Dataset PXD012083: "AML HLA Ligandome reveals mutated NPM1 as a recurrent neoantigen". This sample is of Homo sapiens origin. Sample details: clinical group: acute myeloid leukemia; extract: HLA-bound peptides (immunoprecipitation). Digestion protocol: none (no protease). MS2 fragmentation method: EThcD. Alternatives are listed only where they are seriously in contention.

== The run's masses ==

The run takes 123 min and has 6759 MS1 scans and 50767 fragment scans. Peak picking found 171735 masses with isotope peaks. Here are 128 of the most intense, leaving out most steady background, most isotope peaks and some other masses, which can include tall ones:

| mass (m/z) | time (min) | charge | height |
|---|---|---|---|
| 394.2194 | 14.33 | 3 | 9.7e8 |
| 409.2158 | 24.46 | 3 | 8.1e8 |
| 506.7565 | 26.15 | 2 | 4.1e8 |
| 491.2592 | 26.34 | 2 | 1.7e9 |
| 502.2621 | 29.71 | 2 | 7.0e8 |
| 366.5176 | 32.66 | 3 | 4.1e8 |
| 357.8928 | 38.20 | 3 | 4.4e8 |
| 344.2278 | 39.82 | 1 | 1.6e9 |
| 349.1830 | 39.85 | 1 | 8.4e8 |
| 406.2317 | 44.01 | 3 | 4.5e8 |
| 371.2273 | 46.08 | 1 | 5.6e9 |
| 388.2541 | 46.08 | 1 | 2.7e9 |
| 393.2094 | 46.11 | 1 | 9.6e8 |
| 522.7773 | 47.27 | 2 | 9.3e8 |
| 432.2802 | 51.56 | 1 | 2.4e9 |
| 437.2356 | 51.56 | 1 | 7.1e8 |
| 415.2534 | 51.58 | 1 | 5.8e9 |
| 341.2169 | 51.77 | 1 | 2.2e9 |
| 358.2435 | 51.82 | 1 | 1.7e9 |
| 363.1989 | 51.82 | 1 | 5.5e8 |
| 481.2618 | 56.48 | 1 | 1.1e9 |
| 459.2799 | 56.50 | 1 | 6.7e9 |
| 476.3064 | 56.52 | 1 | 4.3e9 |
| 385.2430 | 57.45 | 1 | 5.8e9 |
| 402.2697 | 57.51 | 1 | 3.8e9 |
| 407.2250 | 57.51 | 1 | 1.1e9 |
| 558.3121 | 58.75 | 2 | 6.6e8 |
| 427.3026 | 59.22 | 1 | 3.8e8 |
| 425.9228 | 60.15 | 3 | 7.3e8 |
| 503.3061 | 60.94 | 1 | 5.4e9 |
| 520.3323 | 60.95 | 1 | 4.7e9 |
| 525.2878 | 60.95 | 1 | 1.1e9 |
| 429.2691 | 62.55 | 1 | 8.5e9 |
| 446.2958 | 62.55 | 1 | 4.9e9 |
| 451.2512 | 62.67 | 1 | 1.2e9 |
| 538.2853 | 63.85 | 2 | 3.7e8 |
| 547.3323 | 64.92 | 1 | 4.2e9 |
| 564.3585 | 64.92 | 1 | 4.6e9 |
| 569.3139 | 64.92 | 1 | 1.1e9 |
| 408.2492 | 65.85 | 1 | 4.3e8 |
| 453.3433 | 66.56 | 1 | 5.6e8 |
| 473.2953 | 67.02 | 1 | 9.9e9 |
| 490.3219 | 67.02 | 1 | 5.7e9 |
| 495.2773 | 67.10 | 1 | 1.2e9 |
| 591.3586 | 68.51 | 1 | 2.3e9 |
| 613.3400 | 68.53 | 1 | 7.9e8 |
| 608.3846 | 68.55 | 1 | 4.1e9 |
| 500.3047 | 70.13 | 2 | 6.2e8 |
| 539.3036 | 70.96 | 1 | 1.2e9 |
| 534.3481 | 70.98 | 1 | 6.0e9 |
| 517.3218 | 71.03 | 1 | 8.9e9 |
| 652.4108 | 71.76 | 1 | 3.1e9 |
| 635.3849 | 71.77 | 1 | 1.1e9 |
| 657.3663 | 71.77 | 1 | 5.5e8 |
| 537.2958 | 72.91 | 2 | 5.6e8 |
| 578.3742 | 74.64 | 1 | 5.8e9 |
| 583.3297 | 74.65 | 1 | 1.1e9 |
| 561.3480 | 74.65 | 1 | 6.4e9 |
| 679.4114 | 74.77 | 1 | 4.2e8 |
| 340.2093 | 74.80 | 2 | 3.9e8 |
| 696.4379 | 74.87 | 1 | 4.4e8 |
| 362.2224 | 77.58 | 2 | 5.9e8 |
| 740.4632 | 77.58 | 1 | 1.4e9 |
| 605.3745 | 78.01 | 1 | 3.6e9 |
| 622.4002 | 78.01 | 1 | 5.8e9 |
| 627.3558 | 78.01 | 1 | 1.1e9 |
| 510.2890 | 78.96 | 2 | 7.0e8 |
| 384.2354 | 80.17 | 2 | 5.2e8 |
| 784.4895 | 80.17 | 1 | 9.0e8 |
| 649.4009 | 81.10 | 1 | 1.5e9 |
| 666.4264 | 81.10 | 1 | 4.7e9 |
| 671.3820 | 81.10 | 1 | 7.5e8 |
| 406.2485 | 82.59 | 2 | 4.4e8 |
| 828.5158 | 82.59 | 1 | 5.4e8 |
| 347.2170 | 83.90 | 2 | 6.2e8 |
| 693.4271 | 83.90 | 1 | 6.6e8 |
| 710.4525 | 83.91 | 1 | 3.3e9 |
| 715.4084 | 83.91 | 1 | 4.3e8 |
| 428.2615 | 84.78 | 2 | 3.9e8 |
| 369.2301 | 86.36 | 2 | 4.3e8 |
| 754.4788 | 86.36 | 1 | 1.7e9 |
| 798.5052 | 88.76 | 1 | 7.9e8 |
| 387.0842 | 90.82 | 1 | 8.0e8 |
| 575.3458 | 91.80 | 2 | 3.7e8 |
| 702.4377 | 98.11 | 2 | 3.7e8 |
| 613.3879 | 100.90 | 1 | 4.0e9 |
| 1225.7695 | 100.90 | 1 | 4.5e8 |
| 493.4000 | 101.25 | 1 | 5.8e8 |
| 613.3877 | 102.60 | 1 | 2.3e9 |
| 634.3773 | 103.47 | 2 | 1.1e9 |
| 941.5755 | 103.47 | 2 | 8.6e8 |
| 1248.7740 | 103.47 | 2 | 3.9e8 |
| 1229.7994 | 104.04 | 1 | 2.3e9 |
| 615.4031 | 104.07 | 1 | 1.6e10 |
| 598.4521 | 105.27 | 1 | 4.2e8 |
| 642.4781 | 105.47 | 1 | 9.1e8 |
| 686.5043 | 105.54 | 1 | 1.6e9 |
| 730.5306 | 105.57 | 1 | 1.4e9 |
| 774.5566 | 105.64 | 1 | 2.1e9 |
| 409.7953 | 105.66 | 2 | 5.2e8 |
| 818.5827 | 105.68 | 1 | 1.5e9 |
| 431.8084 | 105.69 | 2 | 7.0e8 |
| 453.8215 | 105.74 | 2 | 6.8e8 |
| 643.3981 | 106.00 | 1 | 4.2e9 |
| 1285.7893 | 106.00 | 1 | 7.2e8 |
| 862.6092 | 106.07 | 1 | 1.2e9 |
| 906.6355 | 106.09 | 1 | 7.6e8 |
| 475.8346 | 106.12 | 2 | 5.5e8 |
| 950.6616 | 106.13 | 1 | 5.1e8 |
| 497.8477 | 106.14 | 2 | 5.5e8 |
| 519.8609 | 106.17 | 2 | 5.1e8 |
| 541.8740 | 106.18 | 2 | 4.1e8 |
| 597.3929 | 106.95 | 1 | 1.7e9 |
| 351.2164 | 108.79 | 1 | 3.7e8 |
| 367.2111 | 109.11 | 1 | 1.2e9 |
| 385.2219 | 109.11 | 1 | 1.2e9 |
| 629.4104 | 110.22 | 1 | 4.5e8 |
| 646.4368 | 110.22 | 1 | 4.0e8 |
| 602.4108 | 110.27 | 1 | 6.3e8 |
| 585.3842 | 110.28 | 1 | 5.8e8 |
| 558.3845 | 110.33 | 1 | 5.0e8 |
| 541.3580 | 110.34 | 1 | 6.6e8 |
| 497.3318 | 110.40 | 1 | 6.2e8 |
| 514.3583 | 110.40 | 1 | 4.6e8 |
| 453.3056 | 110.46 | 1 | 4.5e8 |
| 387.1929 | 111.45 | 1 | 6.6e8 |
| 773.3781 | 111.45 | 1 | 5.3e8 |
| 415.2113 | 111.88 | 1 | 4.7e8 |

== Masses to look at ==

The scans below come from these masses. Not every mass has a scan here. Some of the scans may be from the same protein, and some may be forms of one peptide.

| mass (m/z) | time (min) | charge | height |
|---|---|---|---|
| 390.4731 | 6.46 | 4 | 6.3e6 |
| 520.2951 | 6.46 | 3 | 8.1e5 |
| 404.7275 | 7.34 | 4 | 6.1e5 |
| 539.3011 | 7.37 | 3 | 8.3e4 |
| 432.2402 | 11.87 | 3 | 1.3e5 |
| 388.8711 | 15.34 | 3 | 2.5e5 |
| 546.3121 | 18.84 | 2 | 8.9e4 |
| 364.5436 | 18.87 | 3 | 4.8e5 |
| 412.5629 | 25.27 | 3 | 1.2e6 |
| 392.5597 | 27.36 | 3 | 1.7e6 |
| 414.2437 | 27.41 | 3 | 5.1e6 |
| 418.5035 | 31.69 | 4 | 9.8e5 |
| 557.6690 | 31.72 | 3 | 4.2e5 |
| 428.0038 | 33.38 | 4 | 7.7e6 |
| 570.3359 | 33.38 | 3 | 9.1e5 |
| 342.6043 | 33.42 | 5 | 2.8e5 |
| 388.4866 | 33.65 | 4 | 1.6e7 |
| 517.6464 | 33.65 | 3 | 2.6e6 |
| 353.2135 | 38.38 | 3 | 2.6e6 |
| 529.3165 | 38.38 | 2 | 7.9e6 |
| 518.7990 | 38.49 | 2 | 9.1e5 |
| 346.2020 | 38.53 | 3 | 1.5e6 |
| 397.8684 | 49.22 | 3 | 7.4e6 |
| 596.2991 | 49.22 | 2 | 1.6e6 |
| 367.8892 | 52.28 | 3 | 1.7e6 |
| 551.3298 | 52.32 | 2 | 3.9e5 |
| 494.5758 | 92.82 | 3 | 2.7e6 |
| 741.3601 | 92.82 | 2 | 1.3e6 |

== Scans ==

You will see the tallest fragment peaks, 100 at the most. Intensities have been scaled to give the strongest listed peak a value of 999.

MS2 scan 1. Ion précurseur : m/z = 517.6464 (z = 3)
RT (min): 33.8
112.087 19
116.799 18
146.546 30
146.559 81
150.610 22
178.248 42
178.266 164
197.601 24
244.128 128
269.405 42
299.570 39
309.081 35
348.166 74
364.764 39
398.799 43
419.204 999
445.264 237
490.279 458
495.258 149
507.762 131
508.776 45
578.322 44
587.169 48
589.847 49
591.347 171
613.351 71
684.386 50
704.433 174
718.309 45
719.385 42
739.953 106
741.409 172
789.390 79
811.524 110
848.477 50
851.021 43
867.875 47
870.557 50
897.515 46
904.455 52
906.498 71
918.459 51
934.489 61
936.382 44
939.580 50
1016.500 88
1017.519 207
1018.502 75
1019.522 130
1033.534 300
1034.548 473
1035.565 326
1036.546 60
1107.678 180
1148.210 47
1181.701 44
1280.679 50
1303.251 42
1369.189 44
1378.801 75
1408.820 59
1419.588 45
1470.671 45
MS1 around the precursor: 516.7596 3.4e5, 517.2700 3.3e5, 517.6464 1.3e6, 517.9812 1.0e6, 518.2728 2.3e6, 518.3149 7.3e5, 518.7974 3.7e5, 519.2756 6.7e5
Candidate: RRDAPAGRKVGLIAA
How sure: confident, 99%
Source protein: Large ribosomal subunit protein uL2 (RPL8, P62917)
Peaks accounted for: Imm-R-NH3 at 112.087, c3 at 445.264, b5-H2O at 578.322, c11 2+ at 591.347, c5 at 613.351, c6 at 684.386, c13 2+ at 704.433, c14 2+ at 739.953, c7 at 741.409, z8 at 811.524, c8 at 897.515, z10 at 939.580, z12 at 1107.678, c11 at 1181.701, z14 at 1378.801

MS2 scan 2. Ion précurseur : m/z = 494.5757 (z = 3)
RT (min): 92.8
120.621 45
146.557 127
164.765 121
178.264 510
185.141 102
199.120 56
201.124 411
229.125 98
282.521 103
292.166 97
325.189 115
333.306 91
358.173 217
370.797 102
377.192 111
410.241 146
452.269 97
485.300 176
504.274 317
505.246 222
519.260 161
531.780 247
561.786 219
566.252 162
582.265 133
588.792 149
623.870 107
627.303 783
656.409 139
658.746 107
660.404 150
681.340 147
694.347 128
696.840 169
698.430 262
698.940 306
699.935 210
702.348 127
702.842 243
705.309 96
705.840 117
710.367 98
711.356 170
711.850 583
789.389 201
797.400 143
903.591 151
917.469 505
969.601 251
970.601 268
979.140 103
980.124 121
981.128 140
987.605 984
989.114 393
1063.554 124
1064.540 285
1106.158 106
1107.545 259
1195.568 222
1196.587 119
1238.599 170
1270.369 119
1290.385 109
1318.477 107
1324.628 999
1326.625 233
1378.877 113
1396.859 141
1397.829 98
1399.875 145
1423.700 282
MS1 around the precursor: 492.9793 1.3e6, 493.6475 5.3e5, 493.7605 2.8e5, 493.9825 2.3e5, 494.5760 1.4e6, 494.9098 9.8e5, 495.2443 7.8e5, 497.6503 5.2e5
Candidate: DIMDPISKFMER
How sure: confident, 99%
Source protein: Serine/threonine-protein phosphatase 4 regulatory subunit 3A (PPP4R3A, Q6IN85)
Peaks accounted for: a2 at 201.124, c3 at 377.192, y8 2+ at 504.274, y9 2+ at 561.786, z4 at 566.252, y4 at 582.265, y10 2+ at 627.303, z5 at 694.347, c6 at 702.348, y5 at 710.367, c7 at 789.389, y6 at 797.400, c8 at 917.469, c9 at 1064.540, z9+H at 1107.545, c10 at 1195.568, z10+H at 1238.599, c11 at 1324.628

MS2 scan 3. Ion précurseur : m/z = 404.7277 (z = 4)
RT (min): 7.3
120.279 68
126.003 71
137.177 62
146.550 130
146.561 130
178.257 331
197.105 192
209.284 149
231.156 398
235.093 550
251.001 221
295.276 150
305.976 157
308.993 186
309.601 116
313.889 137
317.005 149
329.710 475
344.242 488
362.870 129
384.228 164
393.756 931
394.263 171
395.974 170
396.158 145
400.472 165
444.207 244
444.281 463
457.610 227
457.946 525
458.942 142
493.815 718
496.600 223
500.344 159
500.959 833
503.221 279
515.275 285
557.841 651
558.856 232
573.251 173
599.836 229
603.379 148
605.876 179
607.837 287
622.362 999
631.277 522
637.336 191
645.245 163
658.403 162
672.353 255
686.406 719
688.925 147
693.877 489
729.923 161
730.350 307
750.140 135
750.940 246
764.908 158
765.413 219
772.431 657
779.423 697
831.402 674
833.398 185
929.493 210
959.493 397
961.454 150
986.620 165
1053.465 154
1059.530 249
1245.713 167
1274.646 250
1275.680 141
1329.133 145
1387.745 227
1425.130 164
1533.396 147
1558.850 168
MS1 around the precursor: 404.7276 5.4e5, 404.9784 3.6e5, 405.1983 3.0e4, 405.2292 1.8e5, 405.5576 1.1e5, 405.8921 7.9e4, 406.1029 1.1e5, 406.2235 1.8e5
Candidate: GRLRGTKTVQEKEN
How sure: confident, 99%
Source protein: Large ribosomal subunit protein uL2 (RPL8, P62917)
Peaks accounted for: b2-NH3 at 197.105, c2 at 231.156, c6 2+ at 329.710, c3 at 344.242, c7 2+ at 393.756, prec-NH3 4+ at 400.472, c8 2+ at 444.281, c12 3+ at 457.946, c9 2+ at 493.815, c4 at 500.344, c13 3+ at 500.959, z4 at 503.221, c10 2+ at 557.841, c11 2+ at 622.362, z5 at 631.277, z11 2+ at 637.336, c6 at 658.403, c12 2+ at 686.406, z12 2+ at 693.877, z6 at 730.350, c13 2+ at 750.940, z7 at 831.402, z8 at 959.493, c9 at 986.620, y9-NH3 at 1059.530, z12+H at 1387.745, y13 at 1558.850

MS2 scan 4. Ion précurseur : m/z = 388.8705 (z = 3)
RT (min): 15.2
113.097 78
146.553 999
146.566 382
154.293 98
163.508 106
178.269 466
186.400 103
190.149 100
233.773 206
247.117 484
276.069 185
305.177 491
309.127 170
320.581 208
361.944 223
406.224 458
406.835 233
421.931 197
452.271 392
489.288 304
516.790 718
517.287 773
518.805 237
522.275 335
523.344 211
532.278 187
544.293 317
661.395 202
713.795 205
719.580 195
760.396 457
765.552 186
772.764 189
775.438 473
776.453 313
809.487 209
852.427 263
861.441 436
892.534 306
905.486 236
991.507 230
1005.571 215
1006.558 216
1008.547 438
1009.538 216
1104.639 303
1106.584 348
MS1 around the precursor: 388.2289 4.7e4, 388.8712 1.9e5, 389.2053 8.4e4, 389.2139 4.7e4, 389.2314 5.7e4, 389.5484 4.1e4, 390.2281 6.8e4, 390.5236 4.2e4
Candidate: MRTRVNKEM
How sure: confident, 99%
Source protein: Histone RNA hairpin-binding protein (SLBP, Q14493)
Peaks accounted for: c2 at 305.177, c3 at 406.224, c7 2+ at 452.271, c8 2+ at 516.790, y8 2+ at 517.287, c5 at 661.395, z6 at 760.396, c6 at 775.438, z7 at 861.441

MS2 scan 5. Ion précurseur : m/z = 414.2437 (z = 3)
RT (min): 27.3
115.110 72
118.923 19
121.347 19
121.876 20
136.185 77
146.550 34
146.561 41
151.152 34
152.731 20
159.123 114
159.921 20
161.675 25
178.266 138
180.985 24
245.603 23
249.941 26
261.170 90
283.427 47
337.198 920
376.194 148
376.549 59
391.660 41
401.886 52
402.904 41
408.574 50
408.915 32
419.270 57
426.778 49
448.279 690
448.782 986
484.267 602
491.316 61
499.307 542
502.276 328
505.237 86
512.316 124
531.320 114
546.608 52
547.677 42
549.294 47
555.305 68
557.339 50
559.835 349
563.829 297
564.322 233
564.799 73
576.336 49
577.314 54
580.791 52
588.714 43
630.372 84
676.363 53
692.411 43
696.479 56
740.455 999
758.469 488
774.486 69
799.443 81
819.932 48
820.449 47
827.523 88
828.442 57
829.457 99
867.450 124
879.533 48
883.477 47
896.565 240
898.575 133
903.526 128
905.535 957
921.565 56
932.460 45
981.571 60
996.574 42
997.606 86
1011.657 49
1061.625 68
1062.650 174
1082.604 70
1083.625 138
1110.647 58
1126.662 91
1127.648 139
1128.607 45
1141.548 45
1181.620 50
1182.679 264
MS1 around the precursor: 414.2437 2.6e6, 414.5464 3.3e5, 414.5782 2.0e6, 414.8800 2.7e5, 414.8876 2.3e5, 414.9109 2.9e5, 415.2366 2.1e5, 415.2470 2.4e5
Candidate: YRFKKRTEL
How sure: confident, 99%
Source protein: Large ribosomal subunit protein uL2 (RPL8, P62917)
Peaks accounted for: c2 at 337.198, prec-NH3 3+ at 408.574, c6 2+ at 448.782, c3 at 484.267, c7 2+ at 499.307, z4 at 502.276, z8 2+ at 531.320, c8 2+ at 563.829, z5 at 630.372, c5 at 740.455, z6 at 758.469, y6 at 774.486, b6 at 879.533, c6 at 896.565, z7 at 905.535, y7 at 921.565, c7 at 997.606, z8 at 1061.625, z8+H at 1062.650, c8 at 1126.662

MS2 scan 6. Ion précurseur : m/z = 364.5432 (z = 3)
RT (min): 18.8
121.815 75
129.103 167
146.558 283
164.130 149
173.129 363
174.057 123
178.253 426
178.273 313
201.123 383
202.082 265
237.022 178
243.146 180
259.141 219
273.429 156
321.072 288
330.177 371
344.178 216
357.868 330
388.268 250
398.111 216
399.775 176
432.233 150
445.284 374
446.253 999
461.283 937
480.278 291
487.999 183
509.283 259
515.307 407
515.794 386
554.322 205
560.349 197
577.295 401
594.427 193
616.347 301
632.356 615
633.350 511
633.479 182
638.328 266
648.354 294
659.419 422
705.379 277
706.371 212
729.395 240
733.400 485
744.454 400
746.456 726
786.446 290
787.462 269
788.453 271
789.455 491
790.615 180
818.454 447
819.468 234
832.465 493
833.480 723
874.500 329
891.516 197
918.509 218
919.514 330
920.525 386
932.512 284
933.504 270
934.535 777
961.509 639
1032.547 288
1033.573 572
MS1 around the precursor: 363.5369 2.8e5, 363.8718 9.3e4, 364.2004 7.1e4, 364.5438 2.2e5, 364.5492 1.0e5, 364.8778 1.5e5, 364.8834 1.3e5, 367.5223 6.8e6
Candidate: TVSRVVSSTR
How sure: confident, 99%
Source protein: Poly(A) polymerase alpha (PAPOLA, P51003)
Peaks accounted for: a2 at 173.129, b2 at 201.123, y2-NH3 at 259.141, y8 2+ at 446.253, c4 at 461.283, c5 at 560.349, z6 at 632.356, c6 at 659.419, c7 at 746.456, y7-H2O at 786.446, z7 at 788.453, z7+H at 789.455, c8 at 833.480, y8 at 891.516, c9 at 934.535

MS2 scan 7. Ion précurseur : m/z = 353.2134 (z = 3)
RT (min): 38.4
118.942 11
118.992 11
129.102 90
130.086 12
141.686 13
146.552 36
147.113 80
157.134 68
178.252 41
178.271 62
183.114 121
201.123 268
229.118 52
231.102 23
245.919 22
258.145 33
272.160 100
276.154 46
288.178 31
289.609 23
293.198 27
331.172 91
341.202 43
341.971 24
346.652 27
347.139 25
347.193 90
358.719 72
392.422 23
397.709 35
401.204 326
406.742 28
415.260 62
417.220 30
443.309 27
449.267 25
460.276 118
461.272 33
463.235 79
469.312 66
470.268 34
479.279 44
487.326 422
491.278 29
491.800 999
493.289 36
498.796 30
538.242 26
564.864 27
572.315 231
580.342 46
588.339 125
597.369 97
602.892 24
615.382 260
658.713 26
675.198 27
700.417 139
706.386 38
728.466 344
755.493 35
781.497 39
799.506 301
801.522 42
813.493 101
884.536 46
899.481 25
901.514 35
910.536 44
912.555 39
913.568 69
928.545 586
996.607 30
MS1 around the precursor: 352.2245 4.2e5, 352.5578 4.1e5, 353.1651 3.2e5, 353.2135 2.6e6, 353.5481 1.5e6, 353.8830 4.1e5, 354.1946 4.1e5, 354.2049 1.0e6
Candidate: EVLKQLAEK
How sure: confident, 99%
Source protein: Stathmin (STMN1, P16949)
Peaks accounted for: y1-H2O at 129.102, y1-NH3 at 130.086, y1 at 147.113, a2 at 201.123, b2 at 229.118, y2-H2O at 258.145, y2 at 276.154, z3 at 331.172, y3 at 347.193, y6 2+ at 358.719, y7-NH3 2+ at 406.742, y7 2+ at 415.260, y4 at 460.276, internal VLKQ at 469.312, c4 at 487.326, z5 at 572.315, b5-H2O at 580.342, y5 at 588.339, c5 at 615.382, z6 at 700.417, c6 at 728.466, c7 at 799.506, z7 at 813.493, z8 at 912.555, z8+H at 913.568, c8 at 928.545

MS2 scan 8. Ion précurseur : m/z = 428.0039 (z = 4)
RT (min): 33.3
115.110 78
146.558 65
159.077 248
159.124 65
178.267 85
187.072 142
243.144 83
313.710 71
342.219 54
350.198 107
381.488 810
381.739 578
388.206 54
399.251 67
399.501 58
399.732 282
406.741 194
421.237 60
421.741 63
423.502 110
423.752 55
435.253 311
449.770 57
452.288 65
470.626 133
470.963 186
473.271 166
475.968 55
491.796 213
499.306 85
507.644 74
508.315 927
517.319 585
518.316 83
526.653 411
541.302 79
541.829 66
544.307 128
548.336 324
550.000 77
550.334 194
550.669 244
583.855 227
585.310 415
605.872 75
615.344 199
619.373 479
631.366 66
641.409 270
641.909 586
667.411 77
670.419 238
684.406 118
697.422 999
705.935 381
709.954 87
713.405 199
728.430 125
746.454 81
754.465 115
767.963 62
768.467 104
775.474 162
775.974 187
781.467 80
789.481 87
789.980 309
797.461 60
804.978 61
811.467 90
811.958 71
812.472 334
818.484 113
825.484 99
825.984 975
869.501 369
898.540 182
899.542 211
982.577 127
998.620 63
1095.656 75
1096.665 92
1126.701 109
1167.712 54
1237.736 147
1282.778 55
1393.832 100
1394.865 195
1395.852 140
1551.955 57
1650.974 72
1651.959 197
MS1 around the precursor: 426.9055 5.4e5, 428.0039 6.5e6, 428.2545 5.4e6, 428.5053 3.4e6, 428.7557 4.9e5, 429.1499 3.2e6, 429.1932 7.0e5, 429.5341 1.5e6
Candidate: DAPAGRKVGLIAARRTG
How sure: confident, 99%
Source protein: Large ribosomal subunit protein uL2 (RPL8, P62917)
Peaks accounted for: a2 at 159.077, b2 at 187.072, y15 4+ at 381.488, y15 4+ isotope at 381.739, y16 4+ at 399.251, y16 4+ isotope at 399.501, c8 2+ at 406.741, prec-H2O 4+ at 423.502, prec-NH3 4+ at 423.752, c9 2+ at 435.253, z9 2+ at 449.770, y13 3+ at 452.288, z14 3+ at 470.626, z14 3+ isotope at 470.963, z4 at 473.271, y14 3+ at 475.968, c10 2+ at 491.796, z10 2+ at 499.306, y15 3+ at 508.315, c15 3+ at 517.319, z16 3+ at 526.653, z5 at 544.307, c11 2+ at 548.336, c12 2+ at 583.855, c6 at 585.310, z6 at 615.344, c13 2+ at 619.373, y6 at 631.366, z12 2+ at 641.409, c14 2+ at 697.422, c7 at 713.405, z7 at 728.430, c15 2+ at 775.474, c15 2+ isotope at 775.974, z16 2+ at 789.481, c8-H at 811.467, c8 at 812.472, c16 2+ at 825.984, c9 at 869.501, z9 at 898.540, z9+H at 899.542, c10 at 982.577, c11 at 1095.656, c11 isotope at 1096.665, z11+H at 1126.701, c13 at 1237.736, c14 at 1393.832, c16 at 1650.974

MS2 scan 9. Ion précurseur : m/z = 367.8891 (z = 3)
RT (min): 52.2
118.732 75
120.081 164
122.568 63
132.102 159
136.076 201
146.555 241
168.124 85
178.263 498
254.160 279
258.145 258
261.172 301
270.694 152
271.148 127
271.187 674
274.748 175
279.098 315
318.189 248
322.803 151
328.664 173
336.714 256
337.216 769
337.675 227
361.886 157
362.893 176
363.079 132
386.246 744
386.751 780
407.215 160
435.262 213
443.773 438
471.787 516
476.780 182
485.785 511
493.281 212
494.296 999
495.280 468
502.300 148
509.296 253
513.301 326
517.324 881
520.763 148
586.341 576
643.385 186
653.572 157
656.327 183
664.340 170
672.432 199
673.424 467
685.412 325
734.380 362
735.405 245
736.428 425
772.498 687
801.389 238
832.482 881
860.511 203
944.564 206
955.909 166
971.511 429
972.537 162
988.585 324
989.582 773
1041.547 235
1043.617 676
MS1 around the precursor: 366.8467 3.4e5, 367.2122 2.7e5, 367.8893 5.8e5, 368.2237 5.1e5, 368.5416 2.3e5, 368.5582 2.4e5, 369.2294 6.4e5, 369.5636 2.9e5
Candidate: PRFVRVNTL
How sure: confident, 99%
Source protein: 28S rRNA (cytosine-C(5))-methyltransferase (NSUN5, Q96P11)
Peaks accounted for: Imm-F at 120.081, y1 at 132.102, b2 at 254.160, c2 at 271.187, c5 2+ at 337.216, prec-H2O 3+ at 361.886, c6 2+ at 386.751, b7 2+ at 435.262, c7 2+ at 443.773, b8-H2O 2+ at 476.780, b8 2+ at 485.785, c8 2+ at 494.296, c4 at 517.324, z5 at 586.341, c5 at 673.424, z6 at 685.412, c6 at 772.498, z7 at 832.482, z8 at 988.585

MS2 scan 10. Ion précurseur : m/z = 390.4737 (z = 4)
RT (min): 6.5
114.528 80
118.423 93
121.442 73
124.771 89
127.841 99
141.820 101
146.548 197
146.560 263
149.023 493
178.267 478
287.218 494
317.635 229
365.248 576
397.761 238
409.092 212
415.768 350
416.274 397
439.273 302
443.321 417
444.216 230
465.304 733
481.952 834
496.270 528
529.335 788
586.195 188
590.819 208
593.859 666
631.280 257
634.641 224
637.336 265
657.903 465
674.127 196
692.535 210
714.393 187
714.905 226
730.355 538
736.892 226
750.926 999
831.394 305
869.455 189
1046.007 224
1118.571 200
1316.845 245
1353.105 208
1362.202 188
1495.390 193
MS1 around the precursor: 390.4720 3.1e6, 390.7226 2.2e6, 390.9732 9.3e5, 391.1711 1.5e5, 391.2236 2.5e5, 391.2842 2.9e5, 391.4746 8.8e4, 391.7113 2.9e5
Relative to scan 3, this peptide measures about 57.02 Da lighter. Shared peaks include that scan's z5, z6, z7 and z11 2+. Shifted by that mass, divided by the ion's charge: that scan's c3 to 287.218 (c2 here), c4 to 443.321 (c3 here), c7 2+ to 365.248 (c6 2+ here), c8 2+ to 415.768 (c7 2+ here), c9 2+ to 465.304 (c8 2+ here).
Candidate: RLRGTKTVQEKEN
How sure: confident, 98%
Source protein: Large ribosomal subunit protein uL2 (RPL8, P62917)
Peaks accounted for: c2 at 287.218, c6 2+ at 365.248, c7 2+ at 415.768, c3 at 443.321, c8 2+ at 465.304, c12 3+ at 481.952, c9 2+ at 529.335, c10 2+ at 593.859, z5 at 631.280, z11 2+ at 637.336, c11 2+ at 657.903, z6 at 730.355, z7 at 831.394, z10+H at 1118.571

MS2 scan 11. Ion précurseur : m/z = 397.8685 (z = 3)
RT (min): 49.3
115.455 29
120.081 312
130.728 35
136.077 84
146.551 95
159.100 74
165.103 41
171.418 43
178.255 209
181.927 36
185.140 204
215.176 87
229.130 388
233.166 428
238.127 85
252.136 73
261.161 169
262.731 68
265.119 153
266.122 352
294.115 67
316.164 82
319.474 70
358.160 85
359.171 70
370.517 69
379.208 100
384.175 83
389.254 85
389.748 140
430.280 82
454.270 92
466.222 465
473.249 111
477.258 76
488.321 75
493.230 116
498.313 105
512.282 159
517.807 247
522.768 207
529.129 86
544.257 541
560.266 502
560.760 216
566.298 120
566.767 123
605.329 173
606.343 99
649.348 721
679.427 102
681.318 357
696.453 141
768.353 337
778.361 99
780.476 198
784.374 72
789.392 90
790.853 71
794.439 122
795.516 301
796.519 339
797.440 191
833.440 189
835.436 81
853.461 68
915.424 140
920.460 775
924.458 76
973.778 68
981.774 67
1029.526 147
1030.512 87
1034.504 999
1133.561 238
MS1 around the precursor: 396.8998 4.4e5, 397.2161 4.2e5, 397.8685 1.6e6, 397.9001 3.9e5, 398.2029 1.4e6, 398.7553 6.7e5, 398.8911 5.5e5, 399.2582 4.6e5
Candidate: FLFSHSPSNR
How sure: confident, 99%
Source protein: V-type proton ATPase 116 kDa subunit a 3 (TCIRG1, Q13488)
Peaks accounted for: Imm-F at 120.081, z1 at 159.100, c1 at 165.103, a2 at 233.166, b2 at 261.161, y3-NH3 at 359.171, y7-NH3 2+ at 384.175, y8 2+ at 466.222, y4 at 473.249, b4-H2O at 477.258, c4 at 512.282, y9 2+ at 522.768, z5 at 544.257, c5 at 649.348, z6 at 681.318, z7 at 768.353, y7 at 784.374, c7 at 833.440, z8 at 915.424, c8 at 920.460, c9 at 1034.504

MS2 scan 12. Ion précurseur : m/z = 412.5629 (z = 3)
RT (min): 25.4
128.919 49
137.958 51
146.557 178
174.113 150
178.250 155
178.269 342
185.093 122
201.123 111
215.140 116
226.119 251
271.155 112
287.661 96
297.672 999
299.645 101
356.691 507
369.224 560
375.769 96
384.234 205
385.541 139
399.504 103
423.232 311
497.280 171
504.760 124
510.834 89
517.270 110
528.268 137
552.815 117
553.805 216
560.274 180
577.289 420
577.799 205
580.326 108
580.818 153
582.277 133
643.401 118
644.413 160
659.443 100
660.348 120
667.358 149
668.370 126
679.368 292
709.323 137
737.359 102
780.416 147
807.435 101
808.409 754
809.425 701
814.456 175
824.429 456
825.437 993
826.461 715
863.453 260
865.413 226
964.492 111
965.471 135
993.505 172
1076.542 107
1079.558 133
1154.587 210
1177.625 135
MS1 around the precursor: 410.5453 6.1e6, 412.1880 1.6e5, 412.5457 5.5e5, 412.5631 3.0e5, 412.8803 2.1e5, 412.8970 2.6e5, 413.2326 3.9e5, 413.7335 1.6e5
Candidate: EIYNGDRKIK
How sure: fairly confident, 90%
Source protein: V-type proton ATPase subunit E 1 (ATP6V1E1, P36543)
Peaks accounted for: a2 at 215.140, c3 at 423.232, y8 2+ at 497.280, c9 2+ at 553.805, z5 at 643.401, z5+H at 644.413, c6 at 709.323, z7 at 814.456, c7 at 865.413, c8 at 993.505

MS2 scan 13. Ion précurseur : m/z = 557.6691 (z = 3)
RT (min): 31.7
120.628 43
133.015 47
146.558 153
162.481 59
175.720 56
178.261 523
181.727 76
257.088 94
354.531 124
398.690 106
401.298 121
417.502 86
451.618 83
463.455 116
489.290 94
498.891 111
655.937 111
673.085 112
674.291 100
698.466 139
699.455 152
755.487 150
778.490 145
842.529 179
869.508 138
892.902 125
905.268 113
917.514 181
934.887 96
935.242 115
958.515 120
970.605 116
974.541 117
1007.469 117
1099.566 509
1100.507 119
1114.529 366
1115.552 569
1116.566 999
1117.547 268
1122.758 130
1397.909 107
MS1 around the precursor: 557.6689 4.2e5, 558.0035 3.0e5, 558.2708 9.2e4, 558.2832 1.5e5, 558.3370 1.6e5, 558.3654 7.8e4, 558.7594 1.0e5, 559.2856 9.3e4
Candidate: RVKLPSGSKKVISSAN
How sure: confident, 99%
Source protein: Large ribosomal subunit protein uL2 (RPL8, P62917)
Peaks accounted for: c3 at 401.298, c12 2+ at 655.937, c6 at 698.466, c13 2+ at 699.455, c7 at 755.487, c15 2+ at 778.490, c8 at 842.529, z9 at 917.514, c9 at 970.605, z10 at 974.541, c13 at 1397.909

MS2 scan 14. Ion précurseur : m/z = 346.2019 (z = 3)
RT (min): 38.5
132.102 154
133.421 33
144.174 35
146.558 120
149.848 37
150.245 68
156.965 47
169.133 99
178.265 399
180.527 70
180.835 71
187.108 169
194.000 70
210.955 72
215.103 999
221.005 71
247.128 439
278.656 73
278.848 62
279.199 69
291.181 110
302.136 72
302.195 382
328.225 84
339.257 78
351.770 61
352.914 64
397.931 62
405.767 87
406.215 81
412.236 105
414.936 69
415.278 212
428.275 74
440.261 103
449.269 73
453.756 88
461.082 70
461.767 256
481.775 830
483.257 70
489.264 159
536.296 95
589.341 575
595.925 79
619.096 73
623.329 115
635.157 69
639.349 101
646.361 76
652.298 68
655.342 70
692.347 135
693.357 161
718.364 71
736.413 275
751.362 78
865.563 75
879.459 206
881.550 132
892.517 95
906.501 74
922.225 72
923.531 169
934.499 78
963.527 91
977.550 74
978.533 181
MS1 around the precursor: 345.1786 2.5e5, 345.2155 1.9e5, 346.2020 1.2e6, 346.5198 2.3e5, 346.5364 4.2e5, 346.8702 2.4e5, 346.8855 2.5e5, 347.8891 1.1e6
Candidate: QRLSSHPVL
How sure: confident, 99%
Source protein: Sorting nexin-5 (SNX5, Q9Y5X3)
Peaks accounted for: y1 at 132.102, c2 at 302.195, y3 at 328.225, c7 2+ at 412.236, c3 at 415.278, z4 at 449.269, c8 2+ at 461.767, z5 at 536.296, c5 at 589.341, z6 at 623.329, y6 at 639.349, b6-NH3 at 692.347, z7 at 736.413, z8 at 892.517

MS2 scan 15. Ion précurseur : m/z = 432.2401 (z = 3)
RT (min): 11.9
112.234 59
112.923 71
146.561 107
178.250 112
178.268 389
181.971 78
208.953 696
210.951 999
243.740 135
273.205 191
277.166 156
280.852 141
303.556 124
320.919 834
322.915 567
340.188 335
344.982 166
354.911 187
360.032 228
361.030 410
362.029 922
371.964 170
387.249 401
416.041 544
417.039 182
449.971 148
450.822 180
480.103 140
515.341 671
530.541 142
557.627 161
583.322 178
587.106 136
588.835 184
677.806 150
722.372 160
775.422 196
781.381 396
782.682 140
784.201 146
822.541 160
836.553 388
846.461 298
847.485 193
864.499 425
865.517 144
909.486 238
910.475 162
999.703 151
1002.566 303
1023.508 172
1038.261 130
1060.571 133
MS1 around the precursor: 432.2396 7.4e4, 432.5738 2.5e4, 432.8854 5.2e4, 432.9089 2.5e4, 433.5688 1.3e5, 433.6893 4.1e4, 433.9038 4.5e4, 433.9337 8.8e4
Candidate: RVNKEMARYK
How sure: confident, 99%
Source protein: Histone RNA hairpin-binding protein (SLBP, Q14493)
Peaks accounted for: c2 at 273.205, c3 at 387.249, c4 at 515.341, c9 2+ at 583.322, c6 at 775.422, z6 at 781.381, c7 at 846.461, z7 at 909.486, c8 at 1002.566, z8 at 1023.508

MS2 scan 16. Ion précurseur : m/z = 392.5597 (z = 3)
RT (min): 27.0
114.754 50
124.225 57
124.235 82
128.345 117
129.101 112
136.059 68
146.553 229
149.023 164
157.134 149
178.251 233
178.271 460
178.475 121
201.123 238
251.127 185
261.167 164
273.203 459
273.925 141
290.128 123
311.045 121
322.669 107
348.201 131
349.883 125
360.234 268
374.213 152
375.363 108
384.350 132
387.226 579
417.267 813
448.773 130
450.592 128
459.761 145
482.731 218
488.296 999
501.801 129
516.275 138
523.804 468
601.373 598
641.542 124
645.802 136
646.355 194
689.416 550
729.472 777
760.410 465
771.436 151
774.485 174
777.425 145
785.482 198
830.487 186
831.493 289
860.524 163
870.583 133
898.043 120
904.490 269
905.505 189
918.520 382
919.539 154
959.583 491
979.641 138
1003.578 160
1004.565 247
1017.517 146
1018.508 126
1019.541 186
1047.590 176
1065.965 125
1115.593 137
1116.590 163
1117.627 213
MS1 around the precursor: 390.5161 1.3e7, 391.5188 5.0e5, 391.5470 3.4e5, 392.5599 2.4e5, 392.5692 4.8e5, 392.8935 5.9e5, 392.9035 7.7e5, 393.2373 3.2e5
Candidate: RSRFPIGSQK
How sure: confident, 99%
Source protein: Protein moonraker (KIAA0753, Q2KHM9)
Peaks accounted for: y1-H2O at 129.101, c2 at 261.167, c3 at 417.267, c8 2+ at 459.761, c9 2+ at 523.804, z7 at 760.410, c6 at 774.485, c7-H at 830.487, c7 at 831.493, c8 at 918.520

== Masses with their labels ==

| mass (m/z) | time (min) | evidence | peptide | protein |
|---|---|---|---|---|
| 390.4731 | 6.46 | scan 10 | RLRGTKTVQEKEN | RPL8 |
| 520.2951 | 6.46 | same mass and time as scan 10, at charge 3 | RLRGTKTVQEKEN | RPL8 |
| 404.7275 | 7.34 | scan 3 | GRLRGTKTVQEKEN | RPL8 |
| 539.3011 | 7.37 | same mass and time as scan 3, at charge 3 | GRLRGTKTVQEKEN | RPL8 |
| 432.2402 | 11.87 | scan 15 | RVNKEMARYK | SLBP |
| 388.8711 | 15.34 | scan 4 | MRTRVNKEM | SLBP |
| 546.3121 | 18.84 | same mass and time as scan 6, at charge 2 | TVSRVVSSTR | PAPOLA |
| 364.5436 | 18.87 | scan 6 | TVSRVVSSTR | PAPOLA |
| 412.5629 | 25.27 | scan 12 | EIYNGDRKIK | ATP6V1E1 |
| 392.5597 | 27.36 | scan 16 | RSRFPIGSQK | KIAA0753 |
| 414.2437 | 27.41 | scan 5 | YRFKKRTEL | RPL8 |
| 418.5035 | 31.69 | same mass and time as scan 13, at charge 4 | RVKLPSGSKKVISSAN | RPL8 |
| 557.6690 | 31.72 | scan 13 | RVKLPSGSKKVISSAN | RPL8 |
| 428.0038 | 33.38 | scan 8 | DAPAGRKVGLIAARRTG | RPL8 |
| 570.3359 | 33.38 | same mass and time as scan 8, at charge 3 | DAPAGRKVGLIAARRTG | RPL8 |
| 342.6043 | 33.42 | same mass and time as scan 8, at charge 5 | DAPAGRKVGLIAARRTG | RPL8 |
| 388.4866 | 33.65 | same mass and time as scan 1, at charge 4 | RRDAPAGRKVGLIAA | RPL8 |
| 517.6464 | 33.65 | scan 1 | RRDAPAGRKVGLIAA | RPL8 |
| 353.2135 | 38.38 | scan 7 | EVLKQLAEK | STMN1 |
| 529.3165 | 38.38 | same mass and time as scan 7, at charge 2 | EVLKQLAEK | STMN1 |
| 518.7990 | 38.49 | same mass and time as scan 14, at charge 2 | QRLSSHPVL | SNX5 |
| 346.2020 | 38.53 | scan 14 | QRLSSHPVL | SNX5 |
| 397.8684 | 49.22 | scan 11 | FLFSHSPSNR | TCIRG1 |
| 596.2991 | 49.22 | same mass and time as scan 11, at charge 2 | FLFSHSPSNR | TCIRG1 |
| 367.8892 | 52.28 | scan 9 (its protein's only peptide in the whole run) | PRFVRVNTL | NSUN5 (rests on one peptide) |
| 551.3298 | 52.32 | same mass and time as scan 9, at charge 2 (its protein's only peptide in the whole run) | PRFVRVNTL | NSUN5 (rests on one peptide) |
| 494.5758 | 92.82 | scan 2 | DIMDPISKFMER | PPP4R3A |
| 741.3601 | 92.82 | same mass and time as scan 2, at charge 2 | DIMDPISKFMER | PPP4R3A |

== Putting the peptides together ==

- Scans 1, 3, 5, 8, 10 and 13: 6 peptides of Large ribosomal subunit protein uL2 (RPL8, P62917). These scans cover residues 67-75, 147-162 and 226-257 of its 257 residues.
- Scans 4 and 15: 2 peptides of Histone RNA hairpin-binding protein (SLBP, Q14493). These scans cover residues 84-96 of its 270 residues.